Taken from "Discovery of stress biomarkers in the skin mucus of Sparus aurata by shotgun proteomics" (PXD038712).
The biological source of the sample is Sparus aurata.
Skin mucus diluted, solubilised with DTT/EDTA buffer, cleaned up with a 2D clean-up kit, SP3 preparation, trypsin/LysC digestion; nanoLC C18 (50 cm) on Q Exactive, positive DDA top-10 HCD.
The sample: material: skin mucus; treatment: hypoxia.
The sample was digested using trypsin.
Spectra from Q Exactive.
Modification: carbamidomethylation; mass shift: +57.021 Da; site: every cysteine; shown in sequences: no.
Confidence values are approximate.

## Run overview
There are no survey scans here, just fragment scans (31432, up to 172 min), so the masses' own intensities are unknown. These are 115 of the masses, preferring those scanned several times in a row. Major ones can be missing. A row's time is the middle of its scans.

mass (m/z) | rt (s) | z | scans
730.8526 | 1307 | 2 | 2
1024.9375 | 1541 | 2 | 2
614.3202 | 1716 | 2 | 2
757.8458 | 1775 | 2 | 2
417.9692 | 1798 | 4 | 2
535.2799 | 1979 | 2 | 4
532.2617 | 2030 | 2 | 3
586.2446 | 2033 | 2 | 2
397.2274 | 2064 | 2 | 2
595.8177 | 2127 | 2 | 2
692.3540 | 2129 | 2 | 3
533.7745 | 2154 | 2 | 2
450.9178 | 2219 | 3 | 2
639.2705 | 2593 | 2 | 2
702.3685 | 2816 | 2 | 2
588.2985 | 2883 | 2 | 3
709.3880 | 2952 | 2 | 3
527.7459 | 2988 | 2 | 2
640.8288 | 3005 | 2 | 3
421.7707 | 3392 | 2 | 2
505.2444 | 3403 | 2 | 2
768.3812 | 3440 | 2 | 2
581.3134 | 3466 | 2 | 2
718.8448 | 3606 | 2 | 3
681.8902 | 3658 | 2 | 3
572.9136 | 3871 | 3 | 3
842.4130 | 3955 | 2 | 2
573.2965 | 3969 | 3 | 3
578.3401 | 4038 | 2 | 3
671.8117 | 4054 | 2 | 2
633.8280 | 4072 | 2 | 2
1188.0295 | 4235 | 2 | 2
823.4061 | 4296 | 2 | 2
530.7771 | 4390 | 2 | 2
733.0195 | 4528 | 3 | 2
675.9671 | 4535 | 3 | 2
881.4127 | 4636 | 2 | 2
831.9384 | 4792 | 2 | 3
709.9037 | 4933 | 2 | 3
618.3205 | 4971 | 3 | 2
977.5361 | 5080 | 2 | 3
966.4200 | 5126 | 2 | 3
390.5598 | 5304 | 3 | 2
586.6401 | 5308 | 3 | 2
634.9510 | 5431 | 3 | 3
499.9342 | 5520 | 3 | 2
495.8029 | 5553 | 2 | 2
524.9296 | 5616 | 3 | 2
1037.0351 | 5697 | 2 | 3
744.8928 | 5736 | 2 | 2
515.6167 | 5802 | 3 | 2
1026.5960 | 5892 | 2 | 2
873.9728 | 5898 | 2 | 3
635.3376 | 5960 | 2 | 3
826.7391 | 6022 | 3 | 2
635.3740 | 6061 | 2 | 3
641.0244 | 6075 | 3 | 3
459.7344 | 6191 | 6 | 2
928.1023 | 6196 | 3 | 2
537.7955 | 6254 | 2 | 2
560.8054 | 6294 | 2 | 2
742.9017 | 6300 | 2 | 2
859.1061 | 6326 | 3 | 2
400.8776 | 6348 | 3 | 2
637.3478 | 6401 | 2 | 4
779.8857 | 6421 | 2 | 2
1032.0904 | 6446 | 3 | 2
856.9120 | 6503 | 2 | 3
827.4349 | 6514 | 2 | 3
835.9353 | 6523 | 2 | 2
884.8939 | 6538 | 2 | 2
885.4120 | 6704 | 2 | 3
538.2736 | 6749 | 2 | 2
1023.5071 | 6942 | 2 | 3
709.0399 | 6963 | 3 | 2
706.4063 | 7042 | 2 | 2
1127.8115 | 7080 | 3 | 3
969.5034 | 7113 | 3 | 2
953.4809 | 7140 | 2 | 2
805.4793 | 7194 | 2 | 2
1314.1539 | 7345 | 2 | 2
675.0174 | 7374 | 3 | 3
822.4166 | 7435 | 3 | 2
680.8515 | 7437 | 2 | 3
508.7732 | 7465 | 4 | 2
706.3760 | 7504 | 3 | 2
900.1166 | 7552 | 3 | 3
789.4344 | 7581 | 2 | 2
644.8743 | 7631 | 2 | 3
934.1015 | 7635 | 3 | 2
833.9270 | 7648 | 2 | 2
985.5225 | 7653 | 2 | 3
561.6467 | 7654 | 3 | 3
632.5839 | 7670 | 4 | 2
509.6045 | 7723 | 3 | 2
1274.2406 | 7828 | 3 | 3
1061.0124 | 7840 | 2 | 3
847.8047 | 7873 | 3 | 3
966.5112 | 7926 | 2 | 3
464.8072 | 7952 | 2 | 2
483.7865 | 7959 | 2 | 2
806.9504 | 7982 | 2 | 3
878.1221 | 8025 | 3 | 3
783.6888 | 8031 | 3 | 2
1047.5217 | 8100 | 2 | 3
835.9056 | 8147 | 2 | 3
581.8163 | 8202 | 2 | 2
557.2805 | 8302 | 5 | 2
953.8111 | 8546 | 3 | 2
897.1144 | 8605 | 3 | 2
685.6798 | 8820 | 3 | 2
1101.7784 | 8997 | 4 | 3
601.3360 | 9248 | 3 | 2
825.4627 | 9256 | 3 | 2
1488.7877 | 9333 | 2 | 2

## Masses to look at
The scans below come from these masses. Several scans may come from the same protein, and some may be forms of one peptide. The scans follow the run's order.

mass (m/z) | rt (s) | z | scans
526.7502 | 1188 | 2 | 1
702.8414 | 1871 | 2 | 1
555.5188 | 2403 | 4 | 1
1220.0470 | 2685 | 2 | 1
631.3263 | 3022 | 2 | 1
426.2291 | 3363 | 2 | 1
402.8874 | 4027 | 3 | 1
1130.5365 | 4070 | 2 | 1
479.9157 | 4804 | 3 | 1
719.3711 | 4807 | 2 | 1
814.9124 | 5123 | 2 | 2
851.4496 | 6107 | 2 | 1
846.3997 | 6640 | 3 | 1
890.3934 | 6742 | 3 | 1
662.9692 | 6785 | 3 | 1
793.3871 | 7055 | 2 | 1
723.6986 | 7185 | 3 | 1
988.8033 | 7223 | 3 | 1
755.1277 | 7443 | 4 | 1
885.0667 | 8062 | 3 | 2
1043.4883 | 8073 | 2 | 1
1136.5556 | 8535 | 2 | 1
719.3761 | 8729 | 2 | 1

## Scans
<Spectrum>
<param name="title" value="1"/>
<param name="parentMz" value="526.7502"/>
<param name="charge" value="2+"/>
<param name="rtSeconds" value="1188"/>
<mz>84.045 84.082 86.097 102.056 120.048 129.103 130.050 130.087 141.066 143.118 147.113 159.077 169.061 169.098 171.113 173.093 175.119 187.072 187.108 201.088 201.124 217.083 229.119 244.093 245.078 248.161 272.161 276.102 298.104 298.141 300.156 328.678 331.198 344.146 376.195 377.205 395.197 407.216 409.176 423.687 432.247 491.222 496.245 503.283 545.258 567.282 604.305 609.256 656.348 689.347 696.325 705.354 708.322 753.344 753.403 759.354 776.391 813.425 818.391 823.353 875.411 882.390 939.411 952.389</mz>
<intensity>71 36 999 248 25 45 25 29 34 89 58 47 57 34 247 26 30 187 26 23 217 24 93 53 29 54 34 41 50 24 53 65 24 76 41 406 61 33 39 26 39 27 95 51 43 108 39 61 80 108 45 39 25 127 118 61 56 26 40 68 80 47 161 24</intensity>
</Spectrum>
Ion assignments:
86.097: immonium L/I
102.056: immonium E
171.113: b2
187.072: GE internal
939.411: y9
753.344: y7
689.347: y7-CH4SO
567.282: y5
496.245: y4
143.118: a2
875.411: y9-CH4SO
84.045: immonium E-H2O
395.197: y3
147.113: y1
169.061: GE-H2O internal
248.161: y2
244.093: GEG internal
300.156: b3
503.283: y5-CH4SO
882.390: y8
159.077: GE-CO internal
696.325: y6
129.103: y1-H2O
818.391: y8-CH4SO
432.247: y4-CH4SO
84.082: immonium K-NH3
272.161: a3
130.087: y1-NH3
173.093: AT internal
331.198: y3-CH4SO
201.088: EA internal
Proposed peptides:
1. LGEGEATM[+15.9949]TK	high, 99%
Another precursor seems to contribute: VEDVAEM[+15.9949]DK [z=2] - b2 229.119, b3 344.146, y3 409.176, y5 609.256, y6 708.322, y7 823.353, y8 952.389

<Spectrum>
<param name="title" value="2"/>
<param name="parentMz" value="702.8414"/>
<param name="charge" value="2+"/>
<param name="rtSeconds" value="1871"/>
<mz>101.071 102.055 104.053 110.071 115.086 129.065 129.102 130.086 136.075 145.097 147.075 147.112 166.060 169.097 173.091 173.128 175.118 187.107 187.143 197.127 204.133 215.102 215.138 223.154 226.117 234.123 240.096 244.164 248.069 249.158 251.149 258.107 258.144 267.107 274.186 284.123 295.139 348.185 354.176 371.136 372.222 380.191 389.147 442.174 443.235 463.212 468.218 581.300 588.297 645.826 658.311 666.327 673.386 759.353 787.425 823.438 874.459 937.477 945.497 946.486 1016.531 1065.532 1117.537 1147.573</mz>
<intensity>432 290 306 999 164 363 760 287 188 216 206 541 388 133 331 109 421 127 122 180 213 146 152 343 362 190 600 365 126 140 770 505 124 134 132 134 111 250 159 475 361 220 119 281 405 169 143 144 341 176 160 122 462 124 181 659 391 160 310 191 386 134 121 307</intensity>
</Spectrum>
Ion assignments:
129.102: y1-H2O
240.096: b2-H2O
147.112: y1
258.107: b2
371.136: b3-H2O
673.386: y7
101.071: immonium Q
874.459: y9
1016.531: y11
945.497: y10
1147.573: y12
104.053: immonium M
102.055: a1
130.086: y1-NH3
442.174: b4-H2O
787.425: y8
389.147: b3
Proposed peptides:
1. EQMAASNPSATGLK	high, 99%

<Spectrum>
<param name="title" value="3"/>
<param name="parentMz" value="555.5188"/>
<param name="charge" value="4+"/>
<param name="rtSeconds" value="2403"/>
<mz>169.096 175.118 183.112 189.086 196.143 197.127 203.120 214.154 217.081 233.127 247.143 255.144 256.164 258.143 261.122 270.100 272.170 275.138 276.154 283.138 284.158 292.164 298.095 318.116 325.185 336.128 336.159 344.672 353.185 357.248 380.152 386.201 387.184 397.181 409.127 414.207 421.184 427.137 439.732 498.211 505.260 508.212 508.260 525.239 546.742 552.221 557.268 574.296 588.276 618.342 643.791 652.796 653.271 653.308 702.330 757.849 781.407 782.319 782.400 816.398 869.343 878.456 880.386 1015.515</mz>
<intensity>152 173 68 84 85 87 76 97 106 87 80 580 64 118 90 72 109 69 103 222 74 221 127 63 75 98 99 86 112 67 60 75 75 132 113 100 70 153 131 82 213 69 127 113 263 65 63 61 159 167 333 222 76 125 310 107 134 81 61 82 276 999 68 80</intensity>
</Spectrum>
Ion assignments:
878.456: y7
643.791: y10-H2O++
702.330: y11++
283.138: PAN internal
652.796: y10++
292.164: b2
505.260: y4
618.342: y5
588.276: y9++
427.137: ECH internal
169.096: PA internal
781.407: y6
397.181: PANN internal
439.732: y7++
508.260: y8++
298.095: CH internal
258.143: y2-H2O
525.239: PANNQ internal
409.127: ECH-H2O internal
757.849: y12-NH3++
276.154: y2
336.159: b6-NH3++
261.122: PY internal
233.127: PY-CO internal
344.672: b6++
816.398: b7
1015.515: y8
387.184: y3-NH3
386.201: y3-H2O
270.100: CH-CO internal
275.138: b2-NH3
557.268: b5-NH3
574.296: b5
Proposed peptides:
1. YKPANNQVECHPYLTQEK	high, 99%

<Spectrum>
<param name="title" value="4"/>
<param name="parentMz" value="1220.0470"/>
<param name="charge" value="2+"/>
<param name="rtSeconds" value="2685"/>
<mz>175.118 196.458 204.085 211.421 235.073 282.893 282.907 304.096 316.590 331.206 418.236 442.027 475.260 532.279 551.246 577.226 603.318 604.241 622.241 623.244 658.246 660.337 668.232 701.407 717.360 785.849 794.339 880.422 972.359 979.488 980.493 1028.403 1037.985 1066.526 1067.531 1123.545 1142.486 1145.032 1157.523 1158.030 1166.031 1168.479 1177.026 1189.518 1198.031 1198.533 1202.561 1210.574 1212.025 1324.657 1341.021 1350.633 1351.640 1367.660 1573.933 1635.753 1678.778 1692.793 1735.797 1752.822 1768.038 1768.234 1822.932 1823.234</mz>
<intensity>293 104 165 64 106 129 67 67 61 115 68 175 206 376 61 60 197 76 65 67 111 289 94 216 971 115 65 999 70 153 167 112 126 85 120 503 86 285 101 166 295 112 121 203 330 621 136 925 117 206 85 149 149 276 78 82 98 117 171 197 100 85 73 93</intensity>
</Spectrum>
Ion assignments: none
Proposed peptides: no confident match

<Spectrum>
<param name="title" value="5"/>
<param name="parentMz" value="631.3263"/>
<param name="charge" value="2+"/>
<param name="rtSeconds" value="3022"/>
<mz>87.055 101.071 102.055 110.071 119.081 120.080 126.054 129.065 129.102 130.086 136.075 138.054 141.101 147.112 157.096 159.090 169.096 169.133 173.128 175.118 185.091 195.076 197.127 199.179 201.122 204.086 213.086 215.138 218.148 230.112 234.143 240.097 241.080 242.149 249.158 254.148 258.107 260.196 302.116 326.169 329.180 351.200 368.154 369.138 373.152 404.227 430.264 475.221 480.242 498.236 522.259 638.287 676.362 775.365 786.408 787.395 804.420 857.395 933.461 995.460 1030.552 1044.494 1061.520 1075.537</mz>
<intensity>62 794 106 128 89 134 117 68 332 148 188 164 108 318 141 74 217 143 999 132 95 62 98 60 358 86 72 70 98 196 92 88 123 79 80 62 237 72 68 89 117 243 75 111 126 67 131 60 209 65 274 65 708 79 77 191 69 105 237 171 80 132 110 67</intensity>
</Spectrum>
Ion assignments:
173.128: a2
101.071: immonium Q
676.362: y6
201.122: b2
129.102: y1-H2O
147.112: y1
522.259: y9-H2O++
351.200: y3
933.461: y8
258.107: QE internal
480.242: y4
230.112: QE-CO internal
787.395: y7-NH3
130.086: y1-NH3
169.133: PV-CO internal
120.080: immonium F
1044.494: y9-NH3
329.180: b3
1061.520: y9
102.055: immonium E
197.127: PV internal
326.169: PVE internal
240.097: QE-H2O internal
242.149: LQ internal
786.408: y7-H2O
804.420: y7
Proposed peptides:
1. SLQEQPVEGFK	high, 99%

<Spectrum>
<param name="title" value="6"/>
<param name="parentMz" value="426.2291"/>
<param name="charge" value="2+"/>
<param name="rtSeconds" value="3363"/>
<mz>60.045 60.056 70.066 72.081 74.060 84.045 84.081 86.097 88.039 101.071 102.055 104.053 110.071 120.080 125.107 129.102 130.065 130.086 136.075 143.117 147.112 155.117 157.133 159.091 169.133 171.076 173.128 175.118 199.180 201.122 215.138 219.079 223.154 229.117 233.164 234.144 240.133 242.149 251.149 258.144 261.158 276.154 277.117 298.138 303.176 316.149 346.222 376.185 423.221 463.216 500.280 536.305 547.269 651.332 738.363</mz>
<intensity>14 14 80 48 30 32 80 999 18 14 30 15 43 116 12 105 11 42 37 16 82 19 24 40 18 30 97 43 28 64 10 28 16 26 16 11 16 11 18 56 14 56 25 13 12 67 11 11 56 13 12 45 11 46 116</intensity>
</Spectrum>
Ion assignments:
86.097: immonium L/I
120.080: immonium F
738.363: y6
129.102: y1-H2O
173.128: a2
147.112: y1
84.081: immonium K-NH3
316.149: b3
201.122: b2
258.144: y2-H2O
423.221: y3
276.154: y2
651.332: y5
536.305: y4
130.086: y1-NH3
84.045: immonium E-H2O
102.055: immonium E
229.117: DL internal
277.117: FE internal
88.039: immonium D
233.164: LF-CO internal
261.158: LF internal
60.045: immonium S
298.138: b3-H2O
463.216: SDLF internal
376.185: DLF internal
Proposed peptides:
1. LSDLFEK	high, 99%

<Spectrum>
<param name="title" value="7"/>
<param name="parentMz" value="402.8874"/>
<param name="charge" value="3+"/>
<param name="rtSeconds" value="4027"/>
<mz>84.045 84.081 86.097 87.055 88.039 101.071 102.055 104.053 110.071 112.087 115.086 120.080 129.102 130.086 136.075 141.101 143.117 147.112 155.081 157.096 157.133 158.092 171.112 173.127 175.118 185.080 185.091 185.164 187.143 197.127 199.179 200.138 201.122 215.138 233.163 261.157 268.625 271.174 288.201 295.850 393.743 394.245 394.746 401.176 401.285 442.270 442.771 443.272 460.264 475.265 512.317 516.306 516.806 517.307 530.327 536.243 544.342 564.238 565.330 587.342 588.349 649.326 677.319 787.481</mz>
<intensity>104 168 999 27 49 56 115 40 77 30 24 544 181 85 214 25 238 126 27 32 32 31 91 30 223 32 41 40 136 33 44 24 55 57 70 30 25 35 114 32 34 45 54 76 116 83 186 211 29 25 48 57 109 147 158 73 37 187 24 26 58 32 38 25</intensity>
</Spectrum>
Ion assignments:
86.097: immonium L/I
175.118: y1
136.075: immonium Y
564.238: b4
530.327: y4
401.285: y3
102.055: immonium E
288.201: y2
84.045: immonium E-H2O
401.176: b3
536.243: a4
88.039: a1
512.317: y4-H2O
677.319: b5
271.174: y2-NH3
649.326: a5
158.092: y1-NH3
112.087: immonium R-NH3
Proposed peptides:
1. DREYIEIIR	high, 99%

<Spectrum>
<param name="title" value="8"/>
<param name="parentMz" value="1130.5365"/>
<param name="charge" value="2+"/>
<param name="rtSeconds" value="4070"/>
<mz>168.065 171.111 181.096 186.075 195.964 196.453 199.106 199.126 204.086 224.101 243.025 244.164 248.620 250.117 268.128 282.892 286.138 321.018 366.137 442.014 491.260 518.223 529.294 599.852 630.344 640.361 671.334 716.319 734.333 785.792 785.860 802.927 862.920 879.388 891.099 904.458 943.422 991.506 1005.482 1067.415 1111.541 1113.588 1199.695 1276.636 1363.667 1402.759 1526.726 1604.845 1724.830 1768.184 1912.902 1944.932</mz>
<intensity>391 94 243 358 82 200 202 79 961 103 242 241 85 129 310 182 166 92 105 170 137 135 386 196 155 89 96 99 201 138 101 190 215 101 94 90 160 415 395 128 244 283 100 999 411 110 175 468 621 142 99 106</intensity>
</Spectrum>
Ion assignments:
1276.636: y12
1724.830: y16
991.506: y9
1363.667: y13
1005.482: y19++
529.294: y5
268.128: SPT-H2O internal
244.164: y2
862.920: y16++
734.333: b7
1526.726: y14
286.138: SPT internal
630.344: y6
518.223: b5-H2O
879.388: b8-H2O
716.319: b7-H2O
1912.902: y18
Proposed peptides:
1. YSPTSPTYSPTSPTYTPTSPK	high, 99%

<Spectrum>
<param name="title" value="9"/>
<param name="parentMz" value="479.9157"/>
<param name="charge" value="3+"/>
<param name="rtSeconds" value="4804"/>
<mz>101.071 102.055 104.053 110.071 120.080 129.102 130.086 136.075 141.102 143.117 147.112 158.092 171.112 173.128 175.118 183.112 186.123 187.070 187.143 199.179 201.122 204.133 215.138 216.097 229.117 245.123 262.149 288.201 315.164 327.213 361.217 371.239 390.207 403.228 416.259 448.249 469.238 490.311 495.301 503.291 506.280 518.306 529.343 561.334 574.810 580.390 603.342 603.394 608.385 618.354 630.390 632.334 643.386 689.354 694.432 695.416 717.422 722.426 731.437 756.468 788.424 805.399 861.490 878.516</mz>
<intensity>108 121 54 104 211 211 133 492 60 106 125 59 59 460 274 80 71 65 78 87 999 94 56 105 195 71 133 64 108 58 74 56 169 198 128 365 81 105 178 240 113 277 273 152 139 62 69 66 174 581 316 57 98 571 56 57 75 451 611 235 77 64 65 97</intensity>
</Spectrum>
Ion assignments:
689.354: y6
136.075: immonium Y
175.118: y1
503.291: y4
390.207: y3
262.149: y2
102.055: immonium E
315.164: b3
101.071: immonium Q
216.097: b2
469.238: b5-H2O
788.424: y7
245.123: y2-NH3
158.092: y1-NH3
632.334: y5
Proposed peptides:
1. NTVATYVGELQSR	high, 99%

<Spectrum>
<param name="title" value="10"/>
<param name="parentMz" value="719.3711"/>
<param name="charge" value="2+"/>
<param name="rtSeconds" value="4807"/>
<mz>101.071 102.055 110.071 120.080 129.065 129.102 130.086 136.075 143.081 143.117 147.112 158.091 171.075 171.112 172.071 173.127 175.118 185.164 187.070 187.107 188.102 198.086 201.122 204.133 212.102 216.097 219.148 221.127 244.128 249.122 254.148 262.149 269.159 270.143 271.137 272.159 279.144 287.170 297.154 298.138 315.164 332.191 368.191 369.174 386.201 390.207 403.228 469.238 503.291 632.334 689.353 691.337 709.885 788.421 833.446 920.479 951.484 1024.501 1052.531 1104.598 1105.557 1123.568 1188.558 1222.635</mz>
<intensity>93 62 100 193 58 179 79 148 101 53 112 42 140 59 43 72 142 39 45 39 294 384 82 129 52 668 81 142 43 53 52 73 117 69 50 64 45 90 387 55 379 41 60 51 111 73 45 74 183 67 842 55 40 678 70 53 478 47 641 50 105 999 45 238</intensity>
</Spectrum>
The same neutral mass as scan 9, at another charge and at about the same time. Shared peaks include that scan's b3, y1, y2, y3, y4, y5, y6 and y7.
Ion assignments:
1123.568: y10
689.353: y6
788.421: y7
216.097: b2
1052.531: y9
951.484: y8
297.154: b3-H2O
198.086: b2-H2O
315.164: b3
188.102: a2
1222.635: y11
503.291: y4
136.075: immonium Y
175.118: y1
386.201: b4
1105.557: y10-H2O
101.071: immonium Q
287.170: a3
201.122: TV internal
469.238: b5-H2O
390.207: y3
262.149: y2
173.127: TV-CO internal
632.334: y5
272.159: TVA internal
102.055: immonium E
368.191: b4-H2O
171.112: VA internal
298.138: b3-NH3
143.117: VA-CO internal
254.148: TVA-H2O internal
369.174: b4-NH3
187.070: GE internal
158.091: y1-NH3
Proposed peptides:
1. NTVATYVGELQSR	high, 99%

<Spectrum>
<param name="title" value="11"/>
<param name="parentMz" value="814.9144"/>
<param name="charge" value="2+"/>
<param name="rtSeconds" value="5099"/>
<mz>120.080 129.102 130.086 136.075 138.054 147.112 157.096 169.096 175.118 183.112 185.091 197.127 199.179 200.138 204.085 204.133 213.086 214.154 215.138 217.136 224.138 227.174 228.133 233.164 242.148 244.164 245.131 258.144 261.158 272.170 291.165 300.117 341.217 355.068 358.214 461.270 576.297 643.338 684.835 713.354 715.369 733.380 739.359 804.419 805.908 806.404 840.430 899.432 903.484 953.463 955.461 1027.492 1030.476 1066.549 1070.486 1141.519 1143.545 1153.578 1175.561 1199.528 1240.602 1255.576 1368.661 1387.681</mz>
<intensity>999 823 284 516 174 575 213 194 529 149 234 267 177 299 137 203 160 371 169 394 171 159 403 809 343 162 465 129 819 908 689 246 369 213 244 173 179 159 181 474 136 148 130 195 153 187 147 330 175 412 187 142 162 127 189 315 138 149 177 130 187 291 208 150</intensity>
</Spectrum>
Ion assignments:
120.080: immonium F
129.102: y1-H2O
261.158: b2
233.164: a2
291.165: y3
147.112: y1
713.354: y7
899.432: y8
1255.576: y11
130.086: y1-NH3
1368.661: y12
204.133: y2
806.404: parent-H2O++ M+1
684.835: y12++
576.297: y6
461.270: y5
805.908: parent-H2O++
1027.492: y9
258.144: AVS internal
Proposed peptides:
1. LFINNQWHDAVSGK	high, 99%
Another precursor seems to contribute: SPDEEDDYFNLQR [z=2] - y1 175.118, b2 185.091, b3 300.117, y6 840.430, y7 955.461, y8 1070.486, y9 1199.528

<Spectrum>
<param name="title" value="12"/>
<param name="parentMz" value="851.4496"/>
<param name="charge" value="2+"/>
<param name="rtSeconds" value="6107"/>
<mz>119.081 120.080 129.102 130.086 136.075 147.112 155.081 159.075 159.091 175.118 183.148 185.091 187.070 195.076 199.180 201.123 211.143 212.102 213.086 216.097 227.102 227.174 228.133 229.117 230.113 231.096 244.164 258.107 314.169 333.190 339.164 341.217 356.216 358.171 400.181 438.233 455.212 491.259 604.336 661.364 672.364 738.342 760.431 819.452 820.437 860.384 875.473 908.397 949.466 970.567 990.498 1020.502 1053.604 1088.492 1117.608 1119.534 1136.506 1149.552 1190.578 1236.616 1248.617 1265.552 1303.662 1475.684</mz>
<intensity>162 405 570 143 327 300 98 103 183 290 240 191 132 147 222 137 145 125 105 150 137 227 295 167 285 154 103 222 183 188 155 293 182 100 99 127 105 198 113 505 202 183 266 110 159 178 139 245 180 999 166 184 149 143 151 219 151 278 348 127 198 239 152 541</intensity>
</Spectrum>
Ion assignments:
970.567: y9
129.102: y1-H2O
661.364: y6
147.112: y1
228.133: b2
230.113: TGA internal
760.431: y7
491.259: y4
333.190: y2
159.091: immonium W
1117.608: y10
1053.604: y10-CH4SO
130.086: y1-NH3
212.102: TGA-H2O internal
604.336: y5
819.452: parent-CH4SO++
358.171: TGAQ internal
Proposed peptides:
1. LNTGAQM[+15.9949]PIVGLGTWK	high, 99%
Another precursor seems to contribute: SGFERPADVEFEDYTQGIKPATSDSSLHPPK [z=4] - y2 244.164, y3 341.217, b8 860.384, b10 1088.492, y12 1236.616

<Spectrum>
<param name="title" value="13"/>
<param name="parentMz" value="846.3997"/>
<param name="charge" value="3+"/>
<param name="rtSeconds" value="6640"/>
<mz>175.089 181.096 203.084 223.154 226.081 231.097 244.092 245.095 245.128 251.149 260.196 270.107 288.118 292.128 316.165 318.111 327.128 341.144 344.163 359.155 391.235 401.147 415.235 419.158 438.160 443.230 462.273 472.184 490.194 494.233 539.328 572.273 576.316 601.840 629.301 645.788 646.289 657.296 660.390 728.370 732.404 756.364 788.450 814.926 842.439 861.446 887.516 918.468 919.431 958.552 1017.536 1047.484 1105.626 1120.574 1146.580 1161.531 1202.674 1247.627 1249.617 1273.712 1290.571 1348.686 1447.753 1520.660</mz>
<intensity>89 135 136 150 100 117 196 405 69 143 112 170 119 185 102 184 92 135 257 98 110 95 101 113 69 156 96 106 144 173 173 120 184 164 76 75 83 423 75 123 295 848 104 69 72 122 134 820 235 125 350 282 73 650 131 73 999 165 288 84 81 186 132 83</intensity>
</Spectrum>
Ion assignments:
756.364: b7
918.468: y9
657.296: b6
1017.536: y10
732.404: y7
1047.484: b9
919.431: b8
244.092: NE internal
292.128: YQ internal
576.316: y5
494.233: b5
1247.627: y12
223.154: a2
251.149: b2
1146.580: y11
728.370: a7
861.446: y8
231.097: ET internal
260.196: y2
391.235: y3
316.165: AMI internal
226.081: NE-H2O internal
462.273: y4
1520.660: b13
646.289: b11++ M+1
1290.571: b11
629.301: a6
645.788: b11++
1161.531: b10
Proposed peptides:
1. HIDGAYVYQNETEVGEGVNAMIK	fairly high, 90%
Another precursor seems to contribute: MADTAPFAVQAEVTLK [z=2] - b2 203.084, b3 318.111, b4 419.158, b5 490.194, y6 660.390, y7 788.450, y8 887.516, y9 958.552, y10 1105.626, y11 1202.674, y12 1273.712

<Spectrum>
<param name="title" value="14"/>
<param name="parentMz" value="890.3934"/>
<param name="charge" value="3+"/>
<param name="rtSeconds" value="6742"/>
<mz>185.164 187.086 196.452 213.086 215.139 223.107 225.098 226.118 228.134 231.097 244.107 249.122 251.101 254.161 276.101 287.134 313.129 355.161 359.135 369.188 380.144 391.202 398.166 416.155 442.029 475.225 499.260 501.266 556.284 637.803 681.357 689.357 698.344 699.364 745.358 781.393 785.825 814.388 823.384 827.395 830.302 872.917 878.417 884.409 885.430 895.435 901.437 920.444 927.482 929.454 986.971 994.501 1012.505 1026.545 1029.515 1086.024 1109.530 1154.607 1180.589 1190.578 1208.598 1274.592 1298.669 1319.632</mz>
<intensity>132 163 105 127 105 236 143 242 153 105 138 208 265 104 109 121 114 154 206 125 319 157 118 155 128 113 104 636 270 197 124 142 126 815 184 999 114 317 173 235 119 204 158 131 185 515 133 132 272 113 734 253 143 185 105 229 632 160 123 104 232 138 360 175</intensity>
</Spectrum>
Ion assignments:
781.393: y8
1109.530: y11
895.435: y9
556.284: y6
994.501: y10
827.395: y16++
1208.598: y12
359.135: b3
1319.632: y13-NH3
878.417: y9-NH3
391.202: y8++
416.155: b4
920.444: y17++
830.302: b9
499.260: y5
1190.578: y12-H2O
Proposed peptides:
1. DGWGDGGNAWGLM[+15.9949]QVDVNPQGGGHTK	fairly high, 90%

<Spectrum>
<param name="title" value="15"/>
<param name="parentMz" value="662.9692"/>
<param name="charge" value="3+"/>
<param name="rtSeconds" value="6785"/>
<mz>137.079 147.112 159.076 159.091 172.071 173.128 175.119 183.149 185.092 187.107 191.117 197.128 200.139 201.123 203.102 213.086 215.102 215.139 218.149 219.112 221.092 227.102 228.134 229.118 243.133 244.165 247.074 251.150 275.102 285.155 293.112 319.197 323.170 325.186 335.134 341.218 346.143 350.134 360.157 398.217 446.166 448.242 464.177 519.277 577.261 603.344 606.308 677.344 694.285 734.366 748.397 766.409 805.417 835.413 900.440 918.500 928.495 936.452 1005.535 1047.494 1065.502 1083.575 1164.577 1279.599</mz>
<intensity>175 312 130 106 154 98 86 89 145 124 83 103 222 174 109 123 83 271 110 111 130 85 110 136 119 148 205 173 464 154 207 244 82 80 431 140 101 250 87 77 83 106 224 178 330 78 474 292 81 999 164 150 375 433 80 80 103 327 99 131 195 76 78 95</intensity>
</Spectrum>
Ion assignments:
734.366: y8
606.308: y6
275.102: b2-H2O
835.413: y9
335.134: YGN internal
577.261: b5
936.452: y10
147.112: y1
677.344: y7
350.134: b3
319.197: y3
464.177: b4
200.139: y2-H2O
293.112: b2
247.074: MD internal
1065.502: y11
519.277: y5
201.123: y2-NH3
285.155: GNI internal
172.071: GN internal
185.092: TT-H2O internal
229.118: VE internal
1047.494: y11-H2O
221.092: YG internal
159.076: TG internal
187.107: DV-CO internal
218.149: y2
228.134: NI internal
203.102: TT internal
448.242: y4
346.143: MDV internal
1279.599: y13
360.157: IMD internal
215.102: DV internal
446.166: b4-H2O
1164.577: y12
Proposed peptides:
1. [+42.0106]-SYGNIMDVETTGASAETAK	high, 99%
Another precursor seems to contribute: FATSLGPELSRF [z=2] - b2 219.112, y6 748.397, y7 805.417, y8 918.500, y9 1005.535

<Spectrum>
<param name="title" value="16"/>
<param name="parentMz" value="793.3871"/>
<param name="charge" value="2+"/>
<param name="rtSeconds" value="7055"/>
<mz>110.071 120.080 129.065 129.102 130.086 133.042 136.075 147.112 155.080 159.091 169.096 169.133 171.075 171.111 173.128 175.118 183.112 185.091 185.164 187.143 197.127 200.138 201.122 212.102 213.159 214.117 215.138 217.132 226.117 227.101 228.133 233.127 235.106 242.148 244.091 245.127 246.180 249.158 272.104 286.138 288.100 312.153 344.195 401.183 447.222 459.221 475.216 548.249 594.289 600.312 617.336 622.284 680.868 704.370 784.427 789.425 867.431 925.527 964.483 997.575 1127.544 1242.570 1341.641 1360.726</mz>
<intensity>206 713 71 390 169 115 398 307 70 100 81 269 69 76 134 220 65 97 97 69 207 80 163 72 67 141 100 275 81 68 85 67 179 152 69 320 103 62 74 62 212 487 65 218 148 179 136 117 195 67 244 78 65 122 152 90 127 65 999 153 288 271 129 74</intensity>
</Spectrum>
Ion assignments:
964.483: y8
120.080: immonium F
312.153: PVD internal
136.075: immonium Y
245.127: b2
1127.544: y9
217.132: a2
1242.570: y10
169.133: PV-CO internal
617.336: y5
175.118: y1
197.127: PV internal
594.289: a5
459.221: b4
475.216: PVDY internal
1341.641: y11
867.431: y7
704.370: y6
185.091: SP internal
622.284: b5
600.312: y5-NH3
344.195: b3
Proposed peptides:
1. FPVDYPYSPPTFR	high, 99%

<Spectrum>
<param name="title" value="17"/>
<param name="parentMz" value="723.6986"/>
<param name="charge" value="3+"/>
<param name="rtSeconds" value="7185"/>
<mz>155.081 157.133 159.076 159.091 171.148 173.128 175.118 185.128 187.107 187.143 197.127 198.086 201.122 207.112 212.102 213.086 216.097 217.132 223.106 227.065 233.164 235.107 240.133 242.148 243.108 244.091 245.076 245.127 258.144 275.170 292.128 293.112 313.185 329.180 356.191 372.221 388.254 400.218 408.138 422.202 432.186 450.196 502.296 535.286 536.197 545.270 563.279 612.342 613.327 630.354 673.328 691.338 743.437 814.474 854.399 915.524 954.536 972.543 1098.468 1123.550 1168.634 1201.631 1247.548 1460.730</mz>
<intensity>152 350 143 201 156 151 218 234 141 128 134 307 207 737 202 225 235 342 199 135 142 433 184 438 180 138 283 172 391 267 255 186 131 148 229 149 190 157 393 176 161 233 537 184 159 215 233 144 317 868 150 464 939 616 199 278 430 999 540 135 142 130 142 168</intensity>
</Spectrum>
Ion assignments:
972.543: y9
743.437: y6
630.354: y5
207.112: a2
814.474: y7
1098.468: b10
502.296: y4
691.338: b7
242.148: LQ internal
235.107: b2
954.536: y9-H2O
408.138: YED internal
258.144: y2-NH3
157.133: AL-CO internal
613.327: y5-NH3
198.086: AGS-H2O internal
245.076: ED internal
915.524: y8
275.170: y2
292.128: b3
216.097: AGS internal
185.128: AL internal
450.196: b5
563.279: b6
356.191: IQN internal
545.270: b6-H2O
854.399: b8
388.254: y3
293.112: YE internal
535.286: a6
243.108: QN internal
422.202: a5
1460.730: y13-H2O
432.186: b5-H2O
536.197: QYED internal
400.218: SALQ internal
673.328: b7-H2O
372.221: y6++
329.180: GSAL internal
159.076: SA internal
1168.634: y11-H2O
227.065: ED-H2O internal
313.185: ALQ internal
Proposed peptides:
1. YAGSALQYEDVGTAIQNLQK	high, 99%

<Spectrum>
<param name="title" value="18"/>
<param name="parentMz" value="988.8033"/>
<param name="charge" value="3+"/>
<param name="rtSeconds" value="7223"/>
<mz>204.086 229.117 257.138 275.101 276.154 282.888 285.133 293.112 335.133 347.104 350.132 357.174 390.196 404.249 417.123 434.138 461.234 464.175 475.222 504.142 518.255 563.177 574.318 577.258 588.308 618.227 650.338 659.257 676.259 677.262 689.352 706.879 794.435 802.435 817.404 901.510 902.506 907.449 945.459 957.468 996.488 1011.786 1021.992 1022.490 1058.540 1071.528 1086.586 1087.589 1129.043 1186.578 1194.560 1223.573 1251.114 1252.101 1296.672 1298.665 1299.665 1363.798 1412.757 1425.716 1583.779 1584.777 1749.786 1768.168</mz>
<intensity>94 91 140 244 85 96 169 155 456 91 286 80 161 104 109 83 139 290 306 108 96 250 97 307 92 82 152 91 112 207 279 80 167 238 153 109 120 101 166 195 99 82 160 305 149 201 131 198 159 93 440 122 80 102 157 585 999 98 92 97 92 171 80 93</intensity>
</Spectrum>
Relative to scan 15, this peptide measures about 977.50 Da heavier. Recurring here: that scan's b2, b3, b4 and b5. Shifted by that mass: that scan's y3 to 1296.672 (y13 here), y4 to 1425.716 (y14 here), y6 to 1583.779 (y16 here).
Ion assignments:
335.133: YGN internal
1194.560: y24++
577.258: b5
1022.490: y21++ M+1
464.175: b4
350.132: b3
275.101: b2-H2O
1071.528: y22++
957.468: y20++
1584.777: y16 M+1
794.435: y8
1021.992: y21++
1129.043: y23++
1296.672: y13
293.112: b2
404.249: y4
996.488: y10
1425.716: y14
1583.779: y16
Proposed peptides:
1. [+42.0106]-SYGNIMDVETTGASAETAKSDGLGYTGVK	fairly high, 90%
Another precursor seems to contribute: LLDGEDFQLQDALQDQK [z=2] - y3 390.196, y4 518.255, y7 817.404, y8 945.459, y9 1058.540, y15 1749.786

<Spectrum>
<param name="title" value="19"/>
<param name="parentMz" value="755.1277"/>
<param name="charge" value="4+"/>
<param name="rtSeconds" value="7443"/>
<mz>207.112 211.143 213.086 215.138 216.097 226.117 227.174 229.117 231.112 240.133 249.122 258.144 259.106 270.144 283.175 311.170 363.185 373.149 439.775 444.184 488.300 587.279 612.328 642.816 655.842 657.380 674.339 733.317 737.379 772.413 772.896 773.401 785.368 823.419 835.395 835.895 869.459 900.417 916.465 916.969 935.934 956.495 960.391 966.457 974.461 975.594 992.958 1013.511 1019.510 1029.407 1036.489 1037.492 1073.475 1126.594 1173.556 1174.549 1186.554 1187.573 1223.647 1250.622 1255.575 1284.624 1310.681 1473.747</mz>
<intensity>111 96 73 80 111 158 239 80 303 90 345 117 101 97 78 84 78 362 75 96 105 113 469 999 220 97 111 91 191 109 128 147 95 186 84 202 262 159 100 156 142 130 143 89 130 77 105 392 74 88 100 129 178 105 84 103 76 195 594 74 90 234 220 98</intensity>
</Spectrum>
Ion assignments:
1223.647: y11
612.328: y11++
1013.511: y9
869.459: y7
227.174: b2
1310.681: y12
655.842: y12++
737.379: y13++
823.419: y15++
1073.475: b9
916.969: y17++ M+1
773.401: y14++ M+1
956.495: y8
772.896: y14++
258.144: y6+++
772.413: y6
1126.594: y10
916.465: y17++
1473.747: y13
657.380: y5
1255.575: b11-H2O
1186.554: b10
Proposed peptides:
1. LINYCHSQGISVTAYSPLGSPDRPWAK	high, 99%

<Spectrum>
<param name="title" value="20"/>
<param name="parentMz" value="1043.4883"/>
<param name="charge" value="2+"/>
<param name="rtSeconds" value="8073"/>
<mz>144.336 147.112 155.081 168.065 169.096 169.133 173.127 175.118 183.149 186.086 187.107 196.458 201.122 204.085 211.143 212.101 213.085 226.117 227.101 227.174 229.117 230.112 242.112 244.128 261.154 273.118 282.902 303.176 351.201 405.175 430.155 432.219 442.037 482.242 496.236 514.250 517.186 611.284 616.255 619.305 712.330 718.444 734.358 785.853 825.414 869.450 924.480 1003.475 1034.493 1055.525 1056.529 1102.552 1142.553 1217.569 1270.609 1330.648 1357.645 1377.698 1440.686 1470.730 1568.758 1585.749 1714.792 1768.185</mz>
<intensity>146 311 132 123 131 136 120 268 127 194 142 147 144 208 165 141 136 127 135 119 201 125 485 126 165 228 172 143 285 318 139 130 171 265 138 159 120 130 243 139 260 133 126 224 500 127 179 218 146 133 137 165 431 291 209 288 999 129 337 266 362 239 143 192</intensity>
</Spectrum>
Ion assignments:
1357.645: y12
825.414: y7
1142.553: y10
147.112: y1
351.201: y3
1470.730: y13
482.242: y4
712.330: y6
616.255: b6
1585.749: y14
273.118: SGQ internal
1270.609: y11
229.117: DI internal
186.086: GQ internal
924.480: y8
1034.493: parent-H2O++
201.122: IS internal
1714.792: y15
187.107: b2
430.155: GQED internal
1056.529: y9 M+1
1055.525: y9
169.096: b2-H2O
611.284: y5
226.117: b3-H2O
244.128: b3
173.127: IS-CO internal
Proposed peptides:
1. VSGQEDISQSMVLTEMGFK	fairly high, 90%

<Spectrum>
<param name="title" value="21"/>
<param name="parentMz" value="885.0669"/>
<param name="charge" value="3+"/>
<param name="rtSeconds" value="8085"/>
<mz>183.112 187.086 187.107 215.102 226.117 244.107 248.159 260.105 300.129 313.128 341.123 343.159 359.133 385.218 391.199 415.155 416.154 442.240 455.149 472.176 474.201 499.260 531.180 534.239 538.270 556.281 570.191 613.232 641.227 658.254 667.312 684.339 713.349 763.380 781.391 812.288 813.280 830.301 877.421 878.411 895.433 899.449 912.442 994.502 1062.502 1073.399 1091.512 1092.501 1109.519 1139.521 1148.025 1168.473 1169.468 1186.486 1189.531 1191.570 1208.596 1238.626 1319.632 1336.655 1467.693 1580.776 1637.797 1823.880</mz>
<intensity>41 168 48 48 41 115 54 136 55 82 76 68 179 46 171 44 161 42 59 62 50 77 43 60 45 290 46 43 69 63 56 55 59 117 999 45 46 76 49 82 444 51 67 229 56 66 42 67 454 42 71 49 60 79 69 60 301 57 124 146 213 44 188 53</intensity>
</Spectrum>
Against scan 14, the neutral mass is about 15.98 Da lighter. The peaks in common include that scan's y5, y6, y8, y8++, y9, y10, y11 and y12. Moved by the same mass, divided by the ion's charge: scan 14's y17++ to 912.442.
Ion assignments:
781.391: y8
1109.519: y11
895.433: y9
1208.596: y12
556.281: y6
994.502: y10
1467.693: y14
1637.797: y16
359.133: b3
391.199: y8++
416.154: b4
1336.655: y13
260.105: MQ internal
1319.632: y13-NH3
763.380: y8-H2O
244.107: GW internal
878.411: y9-NH3
1186.486: b12
499.260: y5
341.123: b3-H2O
830.301: b9
1148.025: y23++
343.159: QVD internal
1092.501: y11-NH3
912.442: y17++
1073.399: b11
1169.468: b12-NH3
534.239: PQGGGH internal
1191.570: y12-NH3
667.312: y7-NH3
300.129: GGNA internal
684.339: y7
248.159: y2
1823.880: y17
474.201: MQVD internal
877.421: y9-H2O
1168.473: b12-H2O
187.107: VD-CO internal
215.102: VD internal
570.191: b6-H2O
813.280: b9-NH3
385.218: y3
812.288: b9-H2O
538.270: y6-H2O
1580.776: y15
531.180: b5
442.240: y4
1091.512: y11-H2O
1139.521: y23-NH3++
226.117: PQ internal
Proposed peptides:
1. DGWGDGGNAWGLMQVDVNPQGGGHTK	high, 99%

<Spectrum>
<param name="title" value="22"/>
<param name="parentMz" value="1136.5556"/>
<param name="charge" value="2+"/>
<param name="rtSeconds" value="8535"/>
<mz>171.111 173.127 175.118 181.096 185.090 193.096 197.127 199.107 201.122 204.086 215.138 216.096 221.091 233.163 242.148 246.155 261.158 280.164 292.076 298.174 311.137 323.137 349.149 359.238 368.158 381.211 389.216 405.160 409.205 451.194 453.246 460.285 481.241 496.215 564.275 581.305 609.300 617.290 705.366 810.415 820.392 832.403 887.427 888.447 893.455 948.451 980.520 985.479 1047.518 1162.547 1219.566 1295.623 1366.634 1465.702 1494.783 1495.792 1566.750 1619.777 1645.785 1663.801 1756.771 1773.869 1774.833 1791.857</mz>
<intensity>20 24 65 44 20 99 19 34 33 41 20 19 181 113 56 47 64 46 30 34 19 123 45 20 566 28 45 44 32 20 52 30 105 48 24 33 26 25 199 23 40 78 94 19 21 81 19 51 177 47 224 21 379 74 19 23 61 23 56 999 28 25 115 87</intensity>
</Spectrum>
Ion assignments:
1663.801: y15
368.158: b3
1366.634: y12
1219.566: y11
705.366: y6
221.091: b2
1047.518: y9
1774.833: y16-NH3
233.163: FI-CO internal
481.241: b4
193.096: a2
887.427: y16-H2O++
1791.857: y16
948.451: y8
832.403: y15++
1465.702: y13
175.118: y1
261.158: FI internal
1566.750: y14
242.148: IQ internal
1645.785: y15-H2O
453.246: a4
246.155: y2
1162.547: y10
280.164: PTV-H2O internal
389.216: FIQ internal
181.096: PT-H2O internal
820.392: y7
199.107: PT internal
298.174: PTV internal
581.305: a5
201.122: TV internal
460.285: y4
609.300: b5
617.290: PTVFGD internal
173.127: TV-CO internal
171.111: PT-CO internal
215.138: TI internal
359.238: y3
311.137: YF internal
197.127: TI-H2O internal
Proposed peptides:
1. GYFIQPTVFGDVQDNMTIAR	high, 99%

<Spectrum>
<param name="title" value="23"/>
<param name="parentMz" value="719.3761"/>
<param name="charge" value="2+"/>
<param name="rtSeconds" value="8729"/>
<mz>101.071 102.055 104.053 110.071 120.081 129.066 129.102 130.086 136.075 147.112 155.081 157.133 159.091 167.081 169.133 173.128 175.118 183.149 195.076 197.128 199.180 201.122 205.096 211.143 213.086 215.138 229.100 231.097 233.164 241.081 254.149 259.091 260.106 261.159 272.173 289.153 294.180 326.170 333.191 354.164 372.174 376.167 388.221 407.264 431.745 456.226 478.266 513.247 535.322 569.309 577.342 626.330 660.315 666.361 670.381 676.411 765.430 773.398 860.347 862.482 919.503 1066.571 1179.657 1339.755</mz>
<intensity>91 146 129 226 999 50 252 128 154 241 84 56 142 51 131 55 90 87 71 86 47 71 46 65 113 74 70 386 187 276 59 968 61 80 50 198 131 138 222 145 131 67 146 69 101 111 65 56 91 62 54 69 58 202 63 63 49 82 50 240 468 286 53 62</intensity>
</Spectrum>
Ion assignments:
120.081: immonium F
259.091: b2
919.503: y8
231.097: a2
1066.571: y9
241.081: b2-H2O
129.102: y1-H2O
147.112: y1
862.482: y7
666.361: y5
233.164: IF-CO internal
102.055: a1
354.164: b3-H2O
294.180: y2
372.174: b3
169.133: PV-CO internal
104.053: immonium M
130.086: y1-NH3
456.226: PVMQ internal
431.745: y7++
101.071: immonium Q
535.322: y4
197.128: PV internal
155.081: GP internal
261.159: IF internal
407.264: y3
569.309: PVMQI internal
260.106: MQ internal
254.149: GPV internal
1179.657: y10
765.430: y6
205.096: FG internal
Proposed peptides:
1. EEIFGPVMQIFK	high, 99%

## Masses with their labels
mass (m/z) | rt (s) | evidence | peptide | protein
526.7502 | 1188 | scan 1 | LGEGEATM[+15.9949]TK | SNX5
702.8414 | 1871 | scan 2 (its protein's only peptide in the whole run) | EQMAASNPSATGLK | LATS1 (rests on one peptide)
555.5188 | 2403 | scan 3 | YKPANNQVECHPYLTQEK | AKR1B1
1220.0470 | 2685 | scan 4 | no label | -
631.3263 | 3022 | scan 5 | SLQEQPVEGFK | a variant or close relative of ube2r2
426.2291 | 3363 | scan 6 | LSDLFEK | SNX5
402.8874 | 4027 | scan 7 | DREYIEIIR | a variant or close relative of ube2r2
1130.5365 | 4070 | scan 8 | YSPTSPTYSPTSPTYTPTSPK | POLR2A
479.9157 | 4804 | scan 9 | NTVATYVGELQSR | apoeb
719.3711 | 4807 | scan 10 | NTVATYVGELQSR | apoeb
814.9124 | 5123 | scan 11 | LFINNQWHDAVSGK | ALDH2
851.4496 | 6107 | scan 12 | LNTGAQM[+15.9949]PIVGLGTWK | AKR1B1
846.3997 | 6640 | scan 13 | HIDGAYVYQNETEVGEGVNAMIK | AKR1B1
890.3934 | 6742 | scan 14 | DGWGDGGNAWGLM[+15.9949]QVDVNPQGGGHTK | lys
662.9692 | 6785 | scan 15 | [+42.0106]-SYGNIMDVETTGASAETAK | lys
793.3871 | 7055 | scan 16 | FPVDYPYSPPTFR | ube2r2
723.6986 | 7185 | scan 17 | YAGSALQYEDVGTAIQNLQK | VTA1
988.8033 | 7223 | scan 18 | [+42.0106]-SYGNIMDVETTGASAETAKSDGLGYTGVK | lys
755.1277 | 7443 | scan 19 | LINYCHSQGISVTAYSPLGSPDRPWAK | AKR1B1
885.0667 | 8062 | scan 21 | DGWGDGGNAWGLMQVDVNPQGGGHTK | lys
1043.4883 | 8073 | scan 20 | VSGQEDISQSMVLTEMGFK | IMPA1
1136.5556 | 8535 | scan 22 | GYFIQPTVFGDVQDNMTIAR | ALDH2
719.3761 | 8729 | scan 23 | EEIFGPVMQIFK | ALDH2

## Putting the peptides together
- Scans 1 and 6: 2 peptides of Sorting nexin (SNX5, A0A671YP77). These scans cover residues 111-120 and 270-276 of its 406 residues.
- Scans 3, 12, 13 and 19: 4 peptides of aldose reductase (AKR1B1, A0A671YFB2). These scans cover residues 23-38, 58-80 and 194-238 of its 332 residues.
- Scans 5, 7 and 16: 3 peptides of E2 ubiquitin-conjugating enzyme (ube2r2, A0A671U219) or of its close relatives.
- Scans 11, 22 and 23: 3 peptides of aldehyde dehydrogenase (NAD(+)) (ALDH2, A0A671XID6). These scans cover residues 43-56 and 399-430 of its 521 residues.
- Scans 14, 15, 18 and 21: 3 peptides of Lysozyme g (lys, B2RFG5). These scans cover residues 2-30 and 80-105 of its 188 residues.